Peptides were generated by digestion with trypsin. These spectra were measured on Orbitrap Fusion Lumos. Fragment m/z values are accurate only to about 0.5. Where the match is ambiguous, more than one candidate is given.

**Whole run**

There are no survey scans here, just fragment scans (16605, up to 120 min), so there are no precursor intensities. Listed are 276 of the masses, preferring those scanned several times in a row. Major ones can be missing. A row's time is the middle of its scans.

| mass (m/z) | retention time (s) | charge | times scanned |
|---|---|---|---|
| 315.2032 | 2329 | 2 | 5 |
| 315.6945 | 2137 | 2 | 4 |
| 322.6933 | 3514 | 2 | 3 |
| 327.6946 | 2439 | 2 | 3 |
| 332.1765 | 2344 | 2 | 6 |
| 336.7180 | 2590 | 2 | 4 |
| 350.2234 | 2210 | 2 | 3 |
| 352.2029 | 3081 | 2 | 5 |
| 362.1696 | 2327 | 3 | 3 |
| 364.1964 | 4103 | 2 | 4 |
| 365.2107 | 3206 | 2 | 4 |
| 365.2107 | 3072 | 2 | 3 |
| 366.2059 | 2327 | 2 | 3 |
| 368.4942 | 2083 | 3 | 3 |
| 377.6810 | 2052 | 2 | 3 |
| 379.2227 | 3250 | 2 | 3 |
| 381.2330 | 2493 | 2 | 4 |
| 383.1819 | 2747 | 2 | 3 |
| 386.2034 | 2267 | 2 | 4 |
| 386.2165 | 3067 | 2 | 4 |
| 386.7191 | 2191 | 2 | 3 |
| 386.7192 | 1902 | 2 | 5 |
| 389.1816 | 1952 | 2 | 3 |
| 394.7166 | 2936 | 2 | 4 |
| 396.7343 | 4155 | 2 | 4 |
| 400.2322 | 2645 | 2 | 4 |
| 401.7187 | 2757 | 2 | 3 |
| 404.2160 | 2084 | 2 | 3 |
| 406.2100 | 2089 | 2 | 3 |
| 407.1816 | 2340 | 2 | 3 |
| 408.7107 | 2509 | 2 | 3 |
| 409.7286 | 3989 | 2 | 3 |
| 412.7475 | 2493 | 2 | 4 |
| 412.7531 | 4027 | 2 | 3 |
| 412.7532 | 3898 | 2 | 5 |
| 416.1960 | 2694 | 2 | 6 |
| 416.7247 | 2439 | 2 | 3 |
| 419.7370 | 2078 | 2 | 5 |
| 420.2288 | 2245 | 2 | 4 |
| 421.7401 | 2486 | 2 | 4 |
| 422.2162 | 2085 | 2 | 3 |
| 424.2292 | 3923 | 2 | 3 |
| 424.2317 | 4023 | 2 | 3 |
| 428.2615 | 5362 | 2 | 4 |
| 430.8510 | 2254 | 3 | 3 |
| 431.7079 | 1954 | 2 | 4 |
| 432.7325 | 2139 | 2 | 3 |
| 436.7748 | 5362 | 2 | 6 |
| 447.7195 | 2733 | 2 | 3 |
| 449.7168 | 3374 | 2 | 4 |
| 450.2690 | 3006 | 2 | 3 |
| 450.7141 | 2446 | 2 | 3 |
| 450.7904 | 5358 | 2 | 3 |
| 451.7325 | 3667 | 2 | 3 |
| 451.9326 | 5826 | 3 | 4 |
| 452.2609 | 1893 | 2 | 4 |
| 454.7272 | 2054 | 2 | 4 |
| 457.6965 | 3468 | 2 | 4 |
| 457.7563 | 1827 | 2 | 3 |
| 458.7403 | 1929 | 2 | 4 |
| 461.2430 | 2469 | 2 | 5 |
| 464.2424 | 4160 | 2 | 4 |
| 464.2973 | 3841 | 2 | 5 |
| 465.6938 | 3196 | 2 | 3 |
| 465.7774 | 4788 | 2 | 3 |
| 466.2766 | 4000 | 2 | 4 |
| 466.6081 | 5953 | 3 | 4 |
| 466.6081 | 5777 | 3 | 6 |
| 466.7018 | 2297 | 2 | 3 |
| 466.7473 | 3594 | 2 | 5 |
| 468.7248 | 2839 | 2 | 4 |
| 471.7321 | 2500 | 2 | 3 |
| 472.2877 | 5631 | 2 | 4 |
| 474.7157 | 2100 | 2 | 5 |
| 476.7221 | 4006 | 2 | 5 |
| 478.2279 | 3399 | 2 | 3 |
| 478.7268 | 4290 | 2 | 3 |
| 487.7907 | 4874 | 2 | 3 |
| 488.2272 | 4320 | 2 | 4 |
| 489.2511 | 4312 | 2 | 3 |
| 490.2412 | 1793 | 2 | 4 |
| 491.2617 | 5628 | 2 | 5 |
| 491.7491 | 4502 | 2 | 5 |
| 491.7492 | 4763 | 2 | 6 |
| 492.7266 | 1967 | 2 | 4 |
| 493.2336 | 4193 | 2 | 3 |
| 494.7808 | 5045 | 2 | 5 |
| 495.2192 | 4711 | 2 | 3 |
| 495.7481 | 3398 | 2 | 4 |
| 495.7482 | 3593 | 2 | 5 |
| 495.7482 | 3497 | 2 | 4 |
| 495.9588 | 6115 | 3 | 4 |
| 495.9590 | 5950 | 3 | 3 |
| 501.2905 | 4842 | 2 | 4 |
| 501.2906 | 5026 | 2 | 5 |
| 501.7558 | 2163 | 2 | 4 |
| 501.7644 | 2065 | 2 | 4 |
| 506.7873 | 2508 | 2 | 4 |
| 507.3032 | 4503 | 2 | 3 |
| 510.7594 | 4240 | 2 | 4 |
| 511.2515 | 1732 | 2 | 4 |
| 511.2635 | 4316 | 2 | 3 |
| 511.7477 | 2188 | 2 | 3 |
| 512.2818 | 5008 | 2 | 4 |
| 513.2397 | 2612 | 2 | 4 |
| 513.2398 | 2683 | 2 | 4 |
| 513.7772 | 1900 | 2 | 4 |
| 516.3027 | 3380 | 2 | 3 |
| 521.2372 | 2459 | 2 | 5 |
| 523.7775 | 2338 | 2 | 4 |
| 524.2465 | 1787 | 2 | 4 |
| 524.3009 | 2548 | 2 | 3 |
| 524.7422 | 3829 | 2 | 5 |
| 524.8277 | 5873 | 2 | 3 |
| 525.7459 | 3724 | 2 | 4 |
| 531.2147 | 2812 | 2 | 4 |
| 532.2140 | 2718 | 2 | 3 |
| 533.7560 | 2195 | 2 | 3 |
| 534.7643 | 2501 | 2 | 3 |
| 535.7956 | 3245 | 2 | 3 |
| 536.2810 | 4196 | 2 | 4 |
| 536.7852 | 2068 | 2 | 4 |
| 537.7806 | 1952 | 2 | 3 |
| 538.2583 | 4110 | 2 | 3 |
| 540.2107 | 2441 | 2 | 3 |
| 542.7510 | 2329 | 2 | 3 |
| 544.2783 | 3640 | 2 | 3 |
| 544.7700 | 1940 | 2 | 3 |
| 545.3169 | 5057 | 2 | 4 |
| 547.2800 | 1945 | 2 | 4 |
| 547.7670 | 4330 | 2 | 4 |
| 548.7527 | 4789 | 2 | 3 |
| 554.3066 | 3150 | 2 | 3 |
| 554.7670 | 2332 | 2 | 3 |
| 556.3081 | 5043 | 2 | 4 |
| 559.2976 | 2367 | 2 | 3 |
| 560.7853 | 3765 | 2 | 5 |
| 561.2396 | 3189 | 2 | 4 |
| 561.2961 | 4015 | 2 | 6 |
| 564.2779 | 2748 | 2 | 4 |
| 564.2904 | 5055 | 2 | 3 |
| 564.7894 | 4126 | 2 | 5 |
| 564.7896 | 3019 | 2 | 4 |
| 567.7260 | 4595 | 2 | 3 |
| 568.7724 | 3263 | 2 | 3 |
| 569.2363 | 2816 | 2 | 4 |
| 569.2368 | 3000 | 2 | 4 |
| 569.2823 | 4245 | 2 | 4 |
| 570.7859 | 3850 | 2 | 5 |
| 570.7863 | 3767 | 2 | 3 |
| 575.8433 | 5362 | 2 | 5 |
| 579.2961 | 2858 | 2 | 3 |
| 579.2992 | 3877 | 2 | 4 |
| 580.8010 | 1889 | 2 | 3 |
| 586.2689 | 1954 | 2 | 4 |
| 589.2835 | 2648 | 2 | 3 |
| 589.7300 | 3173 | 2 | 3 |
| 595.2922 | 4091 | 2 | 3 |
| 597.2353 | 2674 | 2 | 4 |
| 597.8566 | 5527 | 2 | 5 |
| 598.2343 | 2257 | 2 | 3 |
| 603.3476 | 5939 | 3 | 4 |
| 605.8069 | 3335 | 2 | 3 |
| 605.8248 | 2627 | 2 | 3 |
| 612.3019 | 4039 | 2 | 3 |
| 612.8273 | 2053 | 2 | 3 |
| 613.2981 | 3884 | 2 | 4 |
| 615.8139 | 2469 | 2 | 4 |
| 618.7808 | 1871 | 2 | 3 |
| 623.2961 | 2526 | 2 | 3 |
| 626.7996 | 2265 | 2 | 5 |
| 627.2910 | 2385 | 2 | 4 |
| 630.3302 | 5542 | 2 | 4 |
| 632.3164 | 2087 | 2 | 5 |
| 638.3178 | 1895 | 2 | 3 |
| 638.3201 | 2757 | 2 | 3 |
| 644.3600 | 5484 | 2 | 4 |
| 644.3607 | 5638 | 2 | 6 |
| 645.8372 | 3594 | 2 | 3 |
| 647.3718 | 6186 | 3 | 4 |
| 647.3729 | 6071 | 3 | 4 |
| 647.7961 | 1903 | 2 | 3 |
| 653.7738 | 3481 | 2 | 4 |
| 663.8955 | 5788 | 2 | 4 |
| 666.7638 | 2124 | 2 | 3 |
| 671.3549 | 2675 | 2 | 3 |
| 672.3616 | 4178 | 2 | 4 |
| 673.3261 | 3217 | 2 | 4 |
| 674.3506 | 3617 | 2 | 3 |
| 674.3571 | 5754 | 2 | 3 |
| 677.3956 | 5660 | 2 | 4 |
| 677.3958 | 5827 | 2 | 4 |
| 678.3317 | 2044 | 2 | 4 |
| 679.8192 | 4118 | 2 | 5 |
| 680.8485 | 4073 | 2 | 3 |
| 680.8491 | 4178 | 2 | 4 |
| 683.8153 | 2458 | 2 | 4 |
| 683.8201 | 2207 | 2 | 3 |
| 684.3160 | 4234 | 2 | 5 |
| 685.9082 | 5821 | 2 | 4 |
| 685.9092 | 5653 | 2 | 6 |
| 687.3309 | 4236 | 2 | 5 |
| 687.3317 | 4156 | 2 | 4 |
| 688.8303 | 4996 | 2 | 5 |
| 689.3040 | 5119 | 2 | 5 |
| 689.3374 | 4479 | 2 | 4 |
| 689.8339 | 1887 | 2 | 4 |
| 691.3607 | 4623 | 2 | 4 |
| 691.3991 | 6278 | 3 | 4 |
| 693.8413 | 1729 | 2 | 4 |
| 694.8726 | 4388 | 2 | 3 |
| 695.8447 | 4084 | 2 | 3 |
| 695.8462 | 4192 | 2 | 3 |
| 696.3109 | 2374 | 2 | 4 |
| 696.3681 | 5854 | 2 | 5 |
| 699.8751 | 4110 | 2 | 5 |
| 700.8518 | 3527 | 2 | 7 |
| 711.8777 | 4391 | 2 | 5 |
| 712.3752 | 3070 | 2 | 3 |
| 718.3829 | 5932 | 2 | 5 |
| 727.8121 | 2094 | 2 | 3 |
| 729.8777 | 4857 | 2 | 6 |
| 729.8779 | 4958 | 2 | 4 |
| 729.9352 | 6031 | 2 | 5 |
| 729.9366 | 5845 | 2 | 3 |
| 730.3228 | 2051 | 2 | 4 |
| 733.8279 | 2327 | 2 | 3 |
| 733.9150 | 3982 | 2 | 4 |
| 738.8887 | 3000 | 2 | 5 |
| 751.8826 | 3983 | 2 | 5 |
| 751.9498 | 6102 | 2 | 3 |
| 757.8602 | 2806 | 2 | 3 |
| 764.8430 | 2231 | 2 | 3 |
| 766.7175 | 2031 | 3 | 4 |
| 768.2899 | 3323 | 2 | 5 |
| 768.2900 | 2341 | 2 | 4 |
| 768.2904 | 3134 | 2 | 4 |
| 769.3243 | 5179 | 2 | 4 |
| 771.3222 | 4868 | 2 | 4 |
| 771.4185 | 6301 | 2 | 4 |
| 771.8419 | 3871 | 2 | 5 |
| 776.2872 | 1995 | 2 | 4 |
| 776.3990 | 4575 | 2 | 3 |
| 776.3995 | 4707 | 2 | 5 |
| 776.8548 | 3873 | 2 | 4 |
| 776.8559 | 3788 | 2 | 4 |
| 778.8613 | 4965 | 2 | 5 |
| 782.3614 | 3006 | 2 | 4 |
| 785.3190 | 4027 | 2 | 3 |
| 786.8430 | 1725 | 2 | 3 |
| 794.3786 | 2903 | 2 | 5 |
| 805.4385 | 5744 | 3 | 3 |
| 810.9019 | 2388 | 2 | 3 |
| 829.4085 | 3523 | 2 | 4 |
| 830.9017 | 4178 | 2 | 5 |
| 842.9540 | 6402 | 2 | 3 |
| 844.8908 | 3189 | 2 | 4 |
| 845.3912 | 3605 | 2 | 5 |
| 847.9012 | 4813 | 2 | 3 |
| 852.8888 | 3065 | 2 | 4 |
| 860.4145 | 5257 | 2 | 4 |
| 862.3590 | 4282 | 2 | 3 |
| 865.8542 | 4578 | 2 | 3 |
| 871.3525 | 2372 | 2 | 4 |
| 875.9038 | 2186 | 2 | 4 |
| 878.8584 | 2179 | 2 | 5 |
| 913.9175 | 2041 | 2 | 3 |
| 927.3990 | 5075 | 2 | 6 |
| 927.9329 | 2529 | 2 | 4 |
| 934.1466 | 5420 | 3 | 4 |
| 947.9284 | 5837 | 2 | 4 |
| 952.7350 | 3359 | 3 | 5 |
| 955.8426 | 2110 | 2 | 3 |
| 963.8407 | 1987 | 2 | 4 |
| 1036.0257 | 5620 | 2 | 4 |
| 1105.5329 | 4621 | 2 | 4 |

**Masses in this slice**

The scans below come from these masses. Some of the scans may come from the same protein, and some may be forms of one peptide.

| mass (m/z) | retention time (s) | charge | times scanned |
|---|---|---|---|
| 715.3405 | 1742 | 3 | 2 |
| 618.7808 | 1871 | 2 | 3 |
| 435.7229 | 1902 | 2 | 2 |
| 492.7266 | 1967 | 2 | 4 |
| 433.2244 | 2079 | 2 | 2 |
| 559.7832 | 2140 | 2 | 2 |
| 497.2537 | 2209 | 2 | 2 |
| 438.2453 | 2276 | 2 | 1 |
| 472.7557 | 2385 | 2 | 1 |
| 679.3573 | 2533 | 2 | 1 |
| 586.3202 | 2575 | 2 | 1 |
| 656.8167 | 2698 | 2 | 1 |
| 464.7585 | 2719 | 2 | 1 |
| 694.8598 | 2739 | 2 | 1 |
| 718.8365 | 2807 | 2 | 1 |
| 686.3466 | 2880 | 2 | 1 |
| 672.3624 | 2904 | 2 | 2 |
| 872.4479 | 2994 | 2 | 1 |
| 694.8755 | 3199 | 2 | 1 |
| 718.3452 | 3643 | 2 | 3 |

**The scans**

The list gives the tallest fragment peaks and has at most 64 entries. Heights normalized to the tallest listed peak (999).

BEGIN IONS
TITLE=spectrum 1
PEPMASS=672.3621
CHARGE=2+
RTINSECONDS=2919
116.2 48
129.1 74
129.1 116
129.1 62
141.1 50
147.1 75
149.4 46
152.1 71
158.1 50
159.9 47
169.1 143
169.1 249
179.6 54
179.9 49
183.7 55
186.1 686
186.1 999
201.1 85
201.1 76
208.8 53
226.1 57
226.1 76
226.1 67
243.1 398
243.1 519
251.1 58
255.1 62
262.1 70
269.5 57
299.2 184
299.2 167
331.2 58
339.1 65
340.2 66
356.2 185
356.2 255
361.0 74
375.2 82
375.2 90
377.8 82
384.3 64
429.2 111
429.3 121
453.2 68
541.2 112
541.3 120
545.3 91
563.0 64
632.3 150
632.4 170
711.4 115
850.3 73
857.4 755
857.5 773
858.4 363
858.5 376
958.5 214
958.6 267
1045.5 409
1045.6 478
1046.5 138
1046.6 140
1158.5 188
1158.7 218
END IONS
Top candidate: GQLSTPQSGLLDK 0.99
Ion assignments: 186.1 is b2+; 857.5 is y8+; 1045.6 is y10+; 858.4 is y8+ 13C; 958.6 is y9+; 169.1 is b2-NH3+; 1158.7 is y11+; 299.2 is b3+; 632.4 is y6+; 1046.5 is y10+ 13C; 429.3 is y8++; 129.1 is y1-H2O+; 545.3 is y5+; 375.2 is y3+; 147.1 is y1+; 262.1 is y2+; 158.1 is a2+

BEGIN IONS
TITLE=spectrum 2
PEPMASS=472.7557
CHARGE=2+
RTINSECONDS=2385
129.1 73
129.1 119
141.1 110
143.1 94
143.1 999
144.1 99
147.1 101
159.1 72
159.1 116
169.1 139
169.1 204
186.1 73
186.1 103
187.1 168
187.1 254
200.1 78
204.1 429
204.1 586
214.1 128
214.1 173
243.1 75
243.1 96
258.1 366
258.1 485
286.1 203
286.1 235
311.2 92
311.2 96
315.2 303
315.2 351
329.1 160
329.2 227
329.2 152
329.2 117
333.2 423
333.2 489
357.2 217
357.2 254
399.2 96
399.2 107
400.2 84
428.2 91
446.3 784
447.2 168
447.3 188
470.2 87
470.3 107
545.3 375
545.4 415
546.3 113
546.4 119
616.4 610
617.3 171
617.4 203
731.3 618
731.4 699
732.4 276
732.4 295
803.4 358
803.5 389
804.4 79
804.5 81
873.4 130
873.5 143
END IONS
Top candidate: AAADAVLEGK 0.99
Ion assignments: 143.1 is b2+; 446.3 is y4+; 731.4 is y7+; 616.4 is y6+; 204.1 is y2+; 333.2 is y3+; 545.4 is y5+; 732.4 is y7+ 13C; 187.1 is y2-NH3+; 329.2 is b4+; 214.1 is b3+; 617.3 is y6+ 13C; 447.2 is y4+ 13C; 873.5 is y9+; 129.1 is y1-H2O+; 546.3 is y5+ 13C; 186.1 is a3+ or y2-H2O+; 147.1 is y1+; 311.2 is b4-H2O+; 428.2 is y4-H2O+ or y9-H2O++

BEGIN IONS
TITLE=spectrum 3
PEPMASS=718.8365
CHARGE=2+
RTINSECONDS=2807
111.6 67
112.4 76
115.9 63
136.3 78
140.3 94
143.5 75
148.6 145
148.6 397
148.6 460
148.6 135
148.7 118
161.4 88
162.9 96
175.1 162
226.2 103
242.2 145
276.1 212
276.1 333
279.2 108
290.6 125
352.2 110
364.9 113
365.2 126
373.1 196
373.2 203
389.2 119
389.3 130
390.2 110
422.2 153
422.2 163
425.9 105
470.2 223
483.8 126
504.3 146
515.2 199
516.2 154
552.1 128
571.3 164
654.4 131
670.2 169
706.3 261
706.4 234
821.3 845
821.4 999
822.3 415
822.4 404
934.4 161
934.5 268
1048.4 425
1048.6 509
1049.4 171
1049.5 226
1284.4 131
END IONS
Top candidate: LGAM(ox)NIDSDN(deam)TLR 0.95
Ion assignments: 821.4 is y7+; 1048.6 is y9+; 822.3 is y7+ 13C; 934.5 is y8+; 706.3 is y6+; 1049.4 is y9+ 13C; 175.1 is y1+; 504.3 is y4+; 242.2 is b3+; 389.2 is b4+ or y3+

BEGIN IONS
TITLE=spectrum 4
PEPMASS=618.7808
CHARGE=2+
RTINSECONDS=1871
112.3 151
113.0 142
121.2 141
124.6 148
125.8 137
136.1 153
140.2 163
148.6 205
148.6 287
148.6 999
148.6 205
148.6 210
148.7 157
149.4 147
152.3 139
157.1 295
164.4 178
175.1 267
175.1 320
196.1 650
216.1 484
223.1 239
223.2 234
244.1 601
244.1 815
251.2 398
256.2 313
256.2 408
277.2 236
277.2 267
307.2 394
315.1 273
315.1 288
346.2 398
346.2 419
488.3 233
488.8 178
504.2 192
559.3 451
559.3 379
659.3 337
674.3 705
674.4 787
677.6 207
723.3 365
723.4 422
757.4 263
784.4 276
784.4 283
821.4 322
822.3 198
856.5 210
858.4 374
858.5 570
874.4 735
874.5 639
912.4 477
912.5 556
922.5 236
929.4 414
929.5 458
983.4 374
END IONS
Top candidate: NEATM(ox)DAAIER 0.90
Ion assignments: 244.1 is b2+; 674.4 is y6+; 216.1 is a2+; 559.3 is y5+; 821.4 is y7+; 175.1 is y1+; 157.1 is y1-H2O+; 315.1 is b3+; 922.5 is y8+; 488.3 is y4+; 822.3 is y7+ 13C

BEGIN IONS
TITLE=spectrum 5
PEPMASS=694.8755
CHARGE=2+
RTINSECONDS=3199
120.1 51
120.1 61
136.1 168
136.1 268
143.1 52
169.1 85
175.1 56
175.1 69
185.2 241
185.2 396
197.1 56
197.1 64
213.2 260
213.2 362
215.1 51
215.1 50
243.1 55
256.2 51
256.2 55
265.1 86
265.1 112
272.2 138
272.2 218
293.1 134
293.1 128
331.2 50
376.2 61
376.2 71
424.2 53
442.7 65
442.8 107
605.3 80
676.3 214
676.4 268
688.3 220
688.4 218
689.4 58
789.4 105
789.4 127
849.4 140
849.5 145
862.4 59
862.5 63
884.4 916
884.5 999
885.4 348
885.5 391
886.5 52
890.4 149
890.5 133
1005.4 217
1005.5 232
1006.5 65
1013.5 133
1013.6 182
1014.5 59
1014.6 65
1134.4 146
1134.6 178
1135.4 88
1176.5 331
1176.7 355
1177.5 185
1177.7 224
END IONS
Top candidate: VIYEPVTSVEPR 0.99
Ion assignments: 884.5 is y8+; 185.2 is a2+; 213.2 is b2+; 1176.7 is y10+; 885.4 is y8+ 13C; 136.1 is Imm-Y; 688.3 is y6+; 272.2 is y2+; 1177.5 is y10+ 13C; 1013.6 is y9+; 442.8 is y8++; 376.2 is b3+; 175.1 is y1+; 1014.5 is y9+ 13C

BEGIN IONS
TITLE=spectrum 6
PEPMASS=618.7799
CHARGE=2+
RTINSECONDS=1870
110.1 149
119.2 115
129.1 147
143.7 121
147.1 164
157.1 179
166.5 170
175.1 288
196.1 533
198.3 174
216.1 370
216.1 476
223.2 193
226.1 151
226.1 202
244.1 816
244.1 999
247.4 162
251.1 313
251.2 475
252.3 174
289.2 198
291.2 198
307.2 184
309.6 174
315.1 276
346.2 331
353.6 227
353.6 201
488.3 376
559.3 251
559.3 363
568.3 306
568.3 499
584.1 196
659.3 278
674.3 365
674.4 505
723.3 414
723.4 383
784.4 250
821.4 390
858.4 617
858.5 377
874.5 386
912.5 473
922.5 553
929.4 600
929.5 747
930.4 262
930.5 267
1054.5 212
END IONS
The same precursor as scan 4 and at about the same time. Shared peaks include that scan's b2+, b3+, y1+, y4+, y5+, y6+, y7+ and y8+.
Top candidate: NEATM(ox)DAAIER 0.99
Ion assignments: 244.1 is b2+; 922.5 is y8+; 674.4 is y6+; 216.1 is a2+; 821.4 is y7+; 488.3 is y4+; 559.3 is y5+; 175.1 is y1+; 315.1 is b3+; 226.1 is b2-H2O+; 157.1 is y1-H2O+

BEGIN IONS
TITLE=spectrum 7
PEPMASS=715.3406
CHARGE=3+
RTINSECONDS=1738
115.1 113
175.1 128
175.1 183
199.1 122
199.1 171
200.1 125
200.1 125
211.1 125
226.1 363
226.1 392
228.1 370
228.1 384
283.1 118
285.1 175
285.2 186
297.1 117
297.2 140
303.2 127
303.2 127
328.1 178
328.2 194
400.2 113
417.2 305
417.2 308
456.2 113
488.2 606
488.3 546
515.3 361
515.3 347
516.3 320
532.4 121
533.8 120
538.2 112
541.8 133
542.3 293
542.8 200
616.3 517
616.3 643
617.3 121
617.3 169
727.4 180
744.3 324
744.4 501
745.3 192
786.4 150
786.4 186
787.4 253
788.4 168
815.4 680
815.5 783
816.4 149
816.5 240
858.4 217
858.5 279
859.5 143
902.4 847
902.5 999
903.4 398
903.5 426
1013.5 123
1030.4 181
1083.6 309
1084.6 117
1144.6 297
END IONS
Top candidate: VQGAAQSAESANQSAQQANQR 0.99
Ion assignments: 902.5 is y8+; 815.5 is y7+; 616.3 is y5+; 488.2 is y4+; 744.4 is y6+; 903.4 is y8+ 13C; 228.1 is b2+; 417.2 is y3+; 1144.6 is y10+; 328.2 is a4+; 745.3 is y6+ 13C; 285.2 is b3+; 786.4 is y15-H2O++; 175.1 is y1+; 1030.4 is y9+; 727.4 is y6-NH3+; 816.4 is y7+ 13C; 303.2 is y2+; 211.1 is b2-NH3+; 617.3 is y5+ 13C; 456.2 is b10-H2O++; 400.2 is y3-NH3+; 538.2 is b6-NH3+

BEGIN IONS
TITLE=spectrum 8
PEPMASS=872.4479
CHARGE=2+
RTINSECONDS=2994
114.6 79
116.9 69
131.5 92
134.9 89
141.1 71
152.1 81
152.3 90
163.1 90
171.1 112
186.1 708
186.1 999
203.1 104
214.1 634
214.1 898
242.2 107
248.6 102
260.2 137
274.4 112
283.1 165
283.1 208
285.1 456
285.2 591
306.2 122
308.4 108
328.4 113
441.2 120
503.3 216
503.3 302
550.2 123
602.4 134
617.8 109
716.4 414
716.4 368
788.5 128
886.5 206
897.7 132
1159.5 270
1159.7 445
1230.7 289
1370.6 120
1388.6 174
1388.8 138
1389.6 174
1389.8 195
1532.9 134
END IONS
Top candidate: NVAAGTAGTDAVNVDQLK 0.99
Ion assignments: 186.1 is a2+; 214.1 is b2+; 285.2 is b3+; 1159.7 is y11+; 716.4 is y6+; 503.3 is y4+; 1230.7 is y12+; 886.5 is y8+; 1388.6 is y14+; 260.2 is y2+; 602.4 is y5+; 242.2 is y2-H2O+

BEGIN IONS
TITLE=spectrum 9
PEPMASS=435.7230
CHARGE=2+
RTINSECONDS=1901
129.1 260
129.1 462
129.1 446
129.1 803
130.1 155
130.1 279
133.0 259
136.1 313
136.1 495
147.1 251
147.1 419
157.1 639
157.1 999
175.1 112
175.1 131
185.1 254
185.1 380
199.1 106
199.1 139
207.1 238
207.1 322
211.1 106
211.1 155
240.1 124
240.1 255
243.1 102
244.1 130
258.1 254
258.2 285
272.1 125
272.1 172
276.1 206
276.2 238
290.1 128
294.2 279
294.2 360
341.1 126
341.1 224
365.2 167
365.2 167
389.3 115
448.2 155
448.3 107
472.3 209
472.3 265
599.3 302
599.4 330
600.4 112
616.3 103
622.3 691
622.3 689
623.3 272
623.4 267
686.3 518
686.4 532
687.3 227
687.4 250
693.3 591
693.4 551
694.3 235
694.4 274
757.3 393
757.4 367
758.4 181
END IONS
Top candidate: LASSM(ox)AFK 0.99
Ion assignments: 157.1 is a2+; 129.1 is y1-H2O+; 686.4 is y6+; 147.1 is y1+; 757.3 is y7+; 185.1 is b2+; 294.2 is y2+; 599.4 is y5+; 276.2 is y2-H2O+; 687.3 is y6+ 13C; 341.1 is b4-H2O+; 272.1 is b3+; 365.2 is y3+; 244.1 is a3+; 600.4 is y5+ 13C

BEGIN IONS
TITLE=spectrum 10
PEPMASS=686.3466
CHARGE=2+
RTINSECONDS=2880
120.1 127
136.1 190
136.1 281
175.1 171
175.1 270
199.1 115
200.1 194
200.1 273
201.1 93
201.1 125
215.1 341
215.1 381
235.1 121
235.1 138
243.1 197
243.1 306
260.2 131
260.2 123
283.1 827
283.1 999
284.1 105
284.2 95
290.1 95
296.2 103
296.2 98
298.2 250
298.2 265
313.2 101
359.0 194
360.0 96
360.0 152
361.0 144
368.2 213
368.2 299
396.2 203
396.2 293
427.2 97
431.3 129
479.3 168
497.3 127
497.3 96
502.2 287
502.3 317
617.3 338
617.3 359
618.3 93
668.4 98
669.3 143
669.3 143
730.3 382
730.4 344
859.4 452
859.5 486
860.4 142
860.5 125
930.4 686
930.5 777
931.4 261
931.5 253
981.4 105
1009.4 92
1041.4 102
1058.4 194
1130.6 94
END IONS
Top candidate: ELAQAEIDAAANR 0.99
Ion assignments: 930.5 is y9+; 859.5 is y8+; 730.3 is y7+; 215.1 is a2+; 617.3 is y6+; 502.3 is y5+; 243.1 is b2+; 175.1 is y1+; 931.4 is y9+ 13C; 1058.4 is y10+; 860.4 is y8+ 13C; 431.3 is y4+; 296.2 is b3-H2O+; 618.3 is y6+ 13C

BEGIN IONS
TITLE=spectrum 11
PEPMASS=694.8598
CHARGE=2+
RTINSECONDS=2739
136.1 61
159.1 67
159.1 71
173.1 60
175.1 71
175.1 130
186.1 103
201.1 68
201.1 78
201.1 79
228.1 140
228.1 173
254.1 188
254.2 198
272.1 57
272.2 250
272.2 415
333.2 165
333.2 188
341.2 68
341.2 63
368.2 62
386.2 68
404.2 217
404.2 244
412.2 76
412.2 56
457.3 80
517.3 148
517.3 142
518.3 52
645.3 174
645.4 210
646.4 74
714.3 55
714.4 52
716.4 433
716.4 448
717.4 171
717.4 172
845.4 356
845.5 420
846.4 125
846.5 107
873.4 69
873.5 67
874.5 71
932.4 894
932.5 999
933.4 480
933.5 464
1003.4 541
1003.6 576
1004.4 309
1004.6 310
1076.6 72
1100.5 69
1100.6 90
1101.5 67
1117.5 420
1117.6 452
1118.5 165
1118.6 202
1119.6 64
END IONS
Top candidate: ASLNASEAQLASAR 0.99
Ion assignments: 932.5 is y9+; 1003.6 is y10+; 933.4 is y9+ 13C; 1117.6 is y11+; 716.4 is y7+; 845.5 is y8+; 272.2 is b3+; 1004.4 is y10+ 13C; 404.2 is y4+; 645.4 is y6+; 254.2 is b3-H2O+; 333.2 is y3+; 228.1 is y2-H2O+; 717.4 is y7+ 13C; 1118.5 is y11+ 13C; 517.3 is y5+; 175.1 is y1+; 846.4 is y8+ 13C; 1100.6 is y11-NH3+; 457.3 is b5+; 646.4 is y6+ 13C; 159.1 is b2+; 1101.5 is y11-NH3+ 13C; 368.2 is b4-H2O+

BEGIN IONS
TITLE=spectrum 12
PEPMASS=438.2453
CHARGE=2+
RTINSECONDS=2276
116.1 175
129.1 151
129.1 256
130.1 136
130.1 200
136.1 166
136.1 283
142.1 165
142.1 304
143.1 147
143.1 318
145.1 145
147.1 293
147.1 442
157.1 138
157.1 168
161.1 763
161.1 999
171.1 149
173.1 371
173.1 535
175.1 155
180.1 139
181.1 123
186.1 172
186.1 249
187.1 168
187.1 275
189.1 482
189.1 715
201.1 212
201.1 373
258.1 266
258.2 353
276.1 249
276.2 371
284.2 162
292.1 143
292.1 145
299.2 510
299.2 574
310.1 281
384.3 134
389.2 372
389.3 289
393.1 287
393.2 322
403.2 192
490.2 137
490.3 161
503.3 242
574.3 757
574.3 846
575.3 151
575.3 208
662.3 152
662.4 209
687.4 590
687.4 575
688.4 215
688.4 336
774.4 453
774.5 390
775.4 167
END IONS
Top candidate: TSLANIEK 0.99
Ion assignments: 161.1 is a2+; 574.3 is y5+; 189.1 is b2+; 687.4 is y6+; 774.4 is y7+; 147.1 is y1+; 389.2 is y3+; 276.2 is y2+; 258.1 is y2-H2O+; 129.1 is y1-H2O+; 503.3 is y4+; 284.2 is b3-H2O+; 575.3 is y5+ 13C; 171.1 is b2-H2O+

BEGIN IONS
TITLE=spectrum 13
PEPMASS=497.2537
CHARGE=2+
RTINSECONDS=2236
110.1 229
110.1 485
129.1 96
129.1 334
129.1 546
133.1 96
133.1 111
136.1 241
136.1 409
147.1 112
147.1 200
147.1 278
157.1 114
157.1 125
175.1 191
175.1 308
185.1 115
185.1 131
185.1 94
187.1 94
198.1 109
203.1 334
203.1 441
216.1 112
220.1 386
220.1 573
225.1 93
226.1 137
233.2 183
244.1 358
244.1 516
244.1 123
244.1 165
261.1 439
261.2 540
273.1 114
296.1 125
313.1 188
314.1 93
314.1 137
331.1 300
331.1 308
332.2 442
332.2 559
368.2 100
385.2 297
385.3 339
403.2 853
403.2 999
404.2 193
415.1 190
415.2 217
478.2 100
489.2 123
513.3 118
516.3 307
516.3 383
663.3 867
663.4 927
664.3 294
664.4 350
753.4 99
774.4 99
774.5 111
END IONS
Top candidate: SDQFIAANK 0.99
Ion assignments: 403.2 is y4+; 663.4 is y6+; 332.2 is y3+; 129.1 is y1-H2O+; 261.2 is y2+; 203.1 is b2+; 516.3 is y5+; 331.1 is b3+; 175.1 is a2+; 664.3 is y6+ 13C; 147.1 is y1+; 404.2 is y4+ 13C; 313.1 is b3-H2O+; 244.1 is y2-NH3+; 185.1 is b2-H2O+; 774.5 is y7-NH3+; 478.2 is b4+

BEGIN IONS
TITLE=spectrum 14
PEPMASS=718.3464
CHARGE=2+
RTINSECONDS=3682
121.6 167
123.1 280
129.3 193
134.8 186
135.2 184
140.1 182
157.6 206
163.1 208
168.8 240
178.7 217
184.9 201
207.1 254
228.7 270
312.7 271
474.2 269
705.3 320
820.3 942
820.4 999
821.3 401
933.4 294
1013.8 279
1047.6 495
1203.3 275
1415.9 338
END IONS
Top candidate: LGAM(ox)NIDSDNTLR 0.90
Ion assignments: 820.4 is y7+; 1047.6 is y9+; 821.3 is y7+ 13C; 705.3 is y6+; 933.4 is b9+ or y8+

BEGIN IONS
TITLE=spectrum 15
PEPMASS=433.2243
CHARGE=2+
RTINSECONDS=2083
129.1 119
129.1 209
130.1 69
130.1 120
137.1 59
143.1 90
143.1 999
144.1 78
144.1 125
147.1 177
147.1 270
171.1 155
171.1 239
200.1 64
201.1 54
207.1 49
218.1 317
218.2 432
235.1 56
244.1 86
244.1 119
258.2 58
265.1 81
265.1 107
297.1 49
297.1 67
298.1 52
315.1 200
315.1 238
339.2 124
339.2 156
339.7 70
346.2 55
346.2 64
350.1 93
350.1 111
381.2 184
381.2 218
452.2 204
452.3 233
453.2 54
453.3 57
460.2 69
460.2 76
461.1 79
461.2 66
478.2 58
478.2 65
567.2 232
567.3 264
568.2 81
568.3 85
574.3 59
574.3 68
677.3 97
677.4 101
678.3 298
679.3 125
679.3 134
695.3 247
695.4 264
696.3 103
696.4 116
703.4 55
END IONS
Top candidate: GLQDAYAK 0.99
Ion assignments: 143.1 is a2+; 218.2 is y2+; 678.3 is y6-NH3+; 147.1 is y1+; 567.3 is y5+; 695.4 is y6+; 171.1 is b2+; 452.3 is y4+; 381.2 is y3+; 129.1 is y1-H2O+; 679.3 is y6-NH3+ 13C; 696.3 is y6+ 13C; 677.4 is y6-H2O+; 568.2 is y5+ 13C; 200.1 is y2-H2O+; 453.2 is y4+ 13C

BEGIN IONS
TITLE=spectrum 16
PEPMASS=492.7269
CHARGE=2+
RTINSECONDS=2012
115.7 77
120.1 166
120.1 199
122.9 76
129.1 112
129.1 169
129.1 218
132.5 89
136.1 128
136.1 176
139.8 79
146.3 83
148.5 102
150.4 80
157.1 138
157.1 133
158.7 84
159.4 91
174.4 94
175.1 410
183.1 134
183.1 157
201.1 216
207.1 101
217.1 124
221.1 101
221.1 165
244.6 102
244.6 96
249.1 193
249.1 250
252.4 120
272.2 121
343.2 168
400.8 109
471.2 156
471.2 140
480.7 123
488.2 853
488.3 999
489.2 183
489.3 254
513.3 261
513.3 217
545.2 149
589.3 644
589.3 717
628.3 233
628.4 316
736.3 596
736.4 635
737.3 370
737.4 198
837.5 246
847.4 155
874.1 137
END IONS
Top candidate: M(ox)TFTPSER 0.99
Ion assignments: 488.3 is y4+; 589.3 is y5+; 736.4 is y6+; 175.1 is y1+; 737.3 is y6+ 13C; 249.1 is b2+; 837.5 is y7+; 489.2 is y4+ 13C; 221.1 is a2+; 471.2 is y4-NH3+; 157.1 is y1-H2O+; 244.6 is y4++

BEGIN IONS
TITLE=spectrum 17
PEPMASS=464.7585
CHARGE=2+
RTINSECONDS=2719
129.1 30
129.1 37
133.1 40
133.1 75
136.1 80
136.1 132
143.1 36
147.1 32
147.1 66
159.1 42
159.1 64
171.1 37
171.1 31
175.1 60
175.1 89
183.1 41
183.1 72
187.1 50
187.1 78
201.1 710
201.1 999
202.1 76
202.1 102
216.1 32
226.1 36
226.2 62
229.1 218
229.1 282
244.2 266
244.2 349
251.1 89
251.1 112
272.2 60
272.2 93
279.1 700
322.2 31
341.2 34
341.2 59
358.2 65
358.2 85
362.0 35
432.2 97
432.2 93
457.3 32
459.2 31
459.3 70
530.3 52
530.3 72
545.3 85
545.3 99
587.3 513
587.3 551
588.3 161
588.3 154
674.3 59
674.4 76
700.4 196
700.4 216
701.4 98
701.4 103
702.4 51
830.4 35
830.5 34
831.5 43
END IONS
Top candidate: DLLGATNPK 0.99
Ion assignments: 201.1 is a2+; 587.3 is y6+; 244.2 is y2+; 229.1 is b2+; 700.4 is y7+; 588.3 is y6+ 13C; 701.4 is y7+ 13C; 358.2 is y3+; 530.3 is y5+; 459.3 is y4+; 147.1 is y1+; 226.2 is y2-H2O+; 341.2 is y3-NH3+; 129.1 is y1-H2O+

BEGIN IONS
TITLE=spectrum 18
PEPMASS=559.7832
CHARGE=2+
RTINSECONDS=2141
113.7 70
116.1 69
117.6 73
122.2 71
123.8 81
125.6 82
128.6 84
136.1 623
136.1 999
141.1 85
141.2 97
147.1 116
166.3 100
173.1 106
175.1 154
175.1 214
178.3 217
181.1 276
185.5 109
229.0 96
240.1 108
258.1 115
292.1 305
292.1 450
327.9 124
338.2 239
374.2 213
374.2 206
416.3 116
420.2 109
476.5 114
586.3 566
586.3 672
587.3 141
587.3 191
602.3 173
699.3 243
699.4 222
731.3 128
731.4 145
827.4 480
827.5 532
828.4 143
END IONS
Top candidate: YQQLPDAQR 0.99
Ion assignments: 586.3 is y5+; 827.5 is y7+; 292.1 is b2+; 699.3 is y6+; 175.1 is y1+; 374.2 is y3+; 602.3 is a5+; 828.4 is y7+ 13C; 587.3 is y5+ 13C; 420.2 is b3+

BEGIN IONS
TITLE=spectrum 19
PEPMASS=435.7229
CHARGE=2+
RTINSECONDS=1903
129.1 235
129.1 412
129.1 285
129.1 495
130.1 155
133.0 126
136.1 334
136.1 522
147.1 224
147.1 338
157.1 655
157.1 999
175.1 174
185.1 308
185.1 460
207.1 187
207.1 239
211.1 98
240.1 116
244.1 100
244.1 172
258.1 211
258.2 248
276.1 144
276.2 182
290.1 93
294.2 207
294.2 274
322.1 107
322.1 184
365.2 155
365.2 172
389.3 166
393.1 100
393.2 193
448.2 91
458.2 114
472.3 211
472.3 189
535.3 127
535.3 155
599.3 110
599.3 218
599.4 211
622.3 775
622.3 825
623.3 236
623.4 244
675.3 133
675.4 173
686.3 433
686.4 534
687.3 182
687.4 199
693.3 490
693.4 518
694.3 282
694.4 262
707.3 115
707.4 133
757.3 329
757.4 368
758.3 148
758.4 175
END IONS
The same precursor as scan 9 and at about the same time. The peaks in common include that scan's b2+, y1+, y2+, y3+, y5+, y6+ and y7+.
Top candidate: LASSM(ox)AFK 0.99
Ion assignments: 157.1 is a2+; 686.4 is y6+; 129.1 is y1-H2O+; 185.1 is b2+; 757.4 is y7+; 147.1 is y1+; 294.2 is y2+; 599.3 is y5+; 276.2 is y2-H2O+; 687.3 is y6+ 13C; 244.1 is a3+; 365.2 is y3+; 758.3 is y7+ 13C

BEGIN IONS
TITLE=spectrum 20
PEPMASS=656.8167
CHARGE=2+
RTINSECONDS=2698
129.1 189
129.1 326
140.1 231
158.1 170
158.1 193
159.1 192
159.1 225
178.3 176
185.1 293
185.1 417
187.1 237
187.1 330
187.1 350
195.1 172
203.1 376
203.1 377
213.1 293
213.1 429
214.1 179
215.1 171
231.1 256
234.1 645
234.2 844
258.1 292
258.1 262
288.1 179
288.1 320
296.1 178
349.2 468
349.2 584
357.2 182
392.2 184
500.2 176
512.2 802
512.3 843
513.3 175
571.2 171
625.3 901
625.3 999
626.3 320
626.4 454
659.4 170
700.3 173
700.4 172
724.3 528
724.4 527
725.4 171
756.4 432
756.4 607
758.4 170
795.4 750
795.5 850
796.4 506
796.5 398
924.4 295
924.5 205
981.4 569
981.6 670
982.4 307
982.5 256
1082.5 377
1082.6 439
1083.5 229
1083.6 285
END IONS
Top candidate: ETTGEAVLYDSK 0.99
Ion assignments: 625.3 is y5+; 795.5 is y7+; 234.2 is y2+; 512.3 is y4+; 981.6 is y9+; 349.2 is y3+; 724.3 is y6+; 796.4 is y7+ 13C; 1082.6 is y10+; 213.1 is b2-H2O+; 203.1 is a2+; 129.1 is y1-H2O+; 626.3 is y5+ 13C; 982.4 is y9+ 13C; 924.4 is y8+; 231.1 is b2+; 1083.5 is y10+ 13C; 500.2 is b5-H2O+; 513.3 is y4+ 13C; 571.2 is b6-H2O+

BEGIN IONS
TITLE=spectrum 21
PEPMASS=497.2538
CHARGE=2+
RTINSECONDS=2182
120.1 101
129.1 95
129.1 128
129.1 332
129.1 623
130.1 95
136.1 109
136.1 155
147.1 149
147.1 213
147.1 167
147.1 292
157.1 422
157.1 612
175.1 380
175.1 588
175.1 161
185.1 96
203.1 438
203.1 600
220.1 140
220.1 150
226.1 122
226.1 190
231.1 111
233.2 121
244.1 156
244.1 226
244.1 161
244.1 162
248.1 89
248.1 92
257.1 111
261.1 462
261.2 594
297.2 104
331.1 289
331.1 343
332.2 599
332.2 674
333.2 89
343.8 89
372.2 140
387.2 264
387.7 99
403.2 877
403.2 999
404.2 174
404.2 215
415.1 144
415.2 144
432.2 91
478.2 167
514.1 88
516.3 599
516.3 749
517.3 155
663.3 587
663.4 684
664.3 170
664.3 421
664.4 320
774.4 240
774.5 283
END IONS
The same precursor as scan 13. Shared peaks include scan 13's b3+, b4+, y1+, y2+, y3+, y4+, y5+ and y6+.
Top candidate: SDQFIAANK 0.99
Ion assignments: 403.2 is y4+; 516.3 is y5+; 663.4 is y6+; 332.2 is y3+; 129.1 is y1-H2O+; 203.1 is b2+; 261.2 is y2+; 175.1 is a2+; 331.1 is b3+; 147.1 is y1+; 774.5 is y7-NH3+; 244.1 is y2-NH3+; 404.2 is y4+ 13C; 664.3 is y6+ 13C; 478.2 is b4+; 517.3 is y5+ 13C; 120.1 is Imm-F; 185.1 is b2-H2O+

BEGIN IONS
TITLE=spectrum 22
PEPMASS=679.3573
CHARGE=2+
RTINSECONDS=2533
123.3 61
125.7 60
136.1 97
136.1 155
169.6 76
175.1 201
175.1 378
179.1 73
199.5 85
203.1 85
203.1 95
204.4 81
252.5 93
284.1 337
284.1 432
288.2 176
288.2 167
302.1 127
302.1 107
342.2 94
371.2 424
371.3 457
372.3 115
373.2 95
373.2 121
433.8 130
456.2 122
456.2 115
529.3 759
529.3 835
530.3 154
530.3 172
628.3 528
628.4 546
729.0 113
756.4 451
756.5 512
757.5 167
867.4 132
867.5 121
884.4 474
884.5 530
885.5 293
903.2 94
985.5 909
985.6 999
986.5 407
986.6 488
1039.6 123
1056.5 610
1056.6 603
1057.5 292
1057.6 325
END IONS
Top candidate: DSVATQQVGTPVR 0.99
Ion assignments: 985.6 is y9+; 529.3 is y5+; 1056.5 is y10+; 628.4 is y6+; 884.5 is y8+; 756.5 is y7+; 371.3 is y3+; 284.1 is b3-H2O+; 986.5 is y9+ 13C; 175.1 is y1+; 885.5 is y8+ 13C; 757.5 is y7+ 13C; 530.3 is y5+ 13C; 867.4 is y8-NH3+; 433.8 is y8-H2O++; 302.1 is b3+; 1039.6 is y10-NH3+; 456.2 is b5-H2O+; 373.2 is b4+; 372.3 is y3+ 13C; 203.1 is b2+

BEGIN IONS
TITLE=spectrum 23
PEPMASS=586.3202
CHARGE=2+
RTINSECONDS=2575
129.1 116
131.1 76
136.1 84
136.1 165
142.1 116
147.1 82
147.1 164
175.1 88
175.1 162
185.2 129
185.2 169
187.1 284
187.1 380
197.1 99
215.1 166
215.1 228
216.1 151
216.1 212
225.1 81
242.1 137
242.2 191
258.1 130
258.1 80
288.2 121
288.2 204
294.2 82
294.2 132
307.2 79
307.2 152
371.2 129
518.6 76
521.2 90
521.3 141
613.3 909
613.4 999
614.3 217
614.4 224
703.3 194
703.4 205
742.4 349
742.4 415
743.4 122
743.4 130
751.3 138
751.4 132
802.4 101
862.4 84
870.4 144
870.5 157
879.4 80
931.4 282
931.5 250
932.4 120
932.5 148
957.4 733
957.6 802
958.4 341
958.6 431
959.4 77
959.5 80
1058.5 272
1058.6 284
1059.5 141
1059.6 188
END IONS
Top candidate: ITSQEPVELR 0.99
Ion assignments: 613.4 is y5+; 957.6 is y8+; 742.4 is y6+; 187.1 is a2+; 958.4 is y8+ 13C; 1058.6 is y9+; 215.1 is b2+; 614.3 is y5+ 13C; 288.2 is y2+; 175.1 is y1+; 870.5 is y7+; 307.2 is y5++; 1059.5 is y9+ 13C; 743.4 is y6+ 13C; 197.1 is b2-H2O+

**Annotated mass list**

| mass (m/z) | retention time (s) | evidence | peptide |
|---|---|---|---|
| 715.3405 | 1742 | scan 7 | VQGAAQSAESANQSAQQANQR |
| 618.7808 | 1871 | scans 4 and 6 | NEATM(ox)DAAIER |
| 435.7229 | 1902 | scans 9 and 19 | LASSM(ox)AFK |
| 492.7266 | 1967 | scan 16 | M(ox)TFTPSER |
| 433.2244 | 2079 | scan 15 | GLQDAYAK |
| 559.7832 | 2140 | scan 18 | YQQLPDAQR |
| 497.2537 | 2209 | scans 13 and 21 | SDQFIAANK |
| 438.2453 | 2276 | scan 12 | TSLANIEK |
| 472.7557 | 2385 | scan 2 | AAADAVLEGK |
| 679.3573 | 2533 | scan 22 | DSVATQQVGTPVR |
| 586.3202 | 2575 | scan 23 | ITSQEPVELR |
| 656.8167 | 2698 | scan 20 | ETTGEAVLYDSK |
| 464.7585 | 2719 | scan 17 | DLLGATNPK |
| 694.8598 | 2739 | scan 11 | ASLNASEAQLASAR |
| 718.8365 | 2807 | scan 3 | LGAM(ox)NIDSDN(deam)TLR |
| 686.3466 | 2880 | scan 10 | ELAQAEIDAAANR |
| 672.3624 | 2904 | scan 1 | GQLSTPQSGLLDK |
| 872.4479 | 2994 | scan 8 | NVAAGTAGTDAVNVDQLK |
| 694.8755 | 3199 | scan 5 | VIYEPVTSVEPR |
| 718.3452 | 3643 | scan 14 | LGAM(ox)NIDSDNTLR |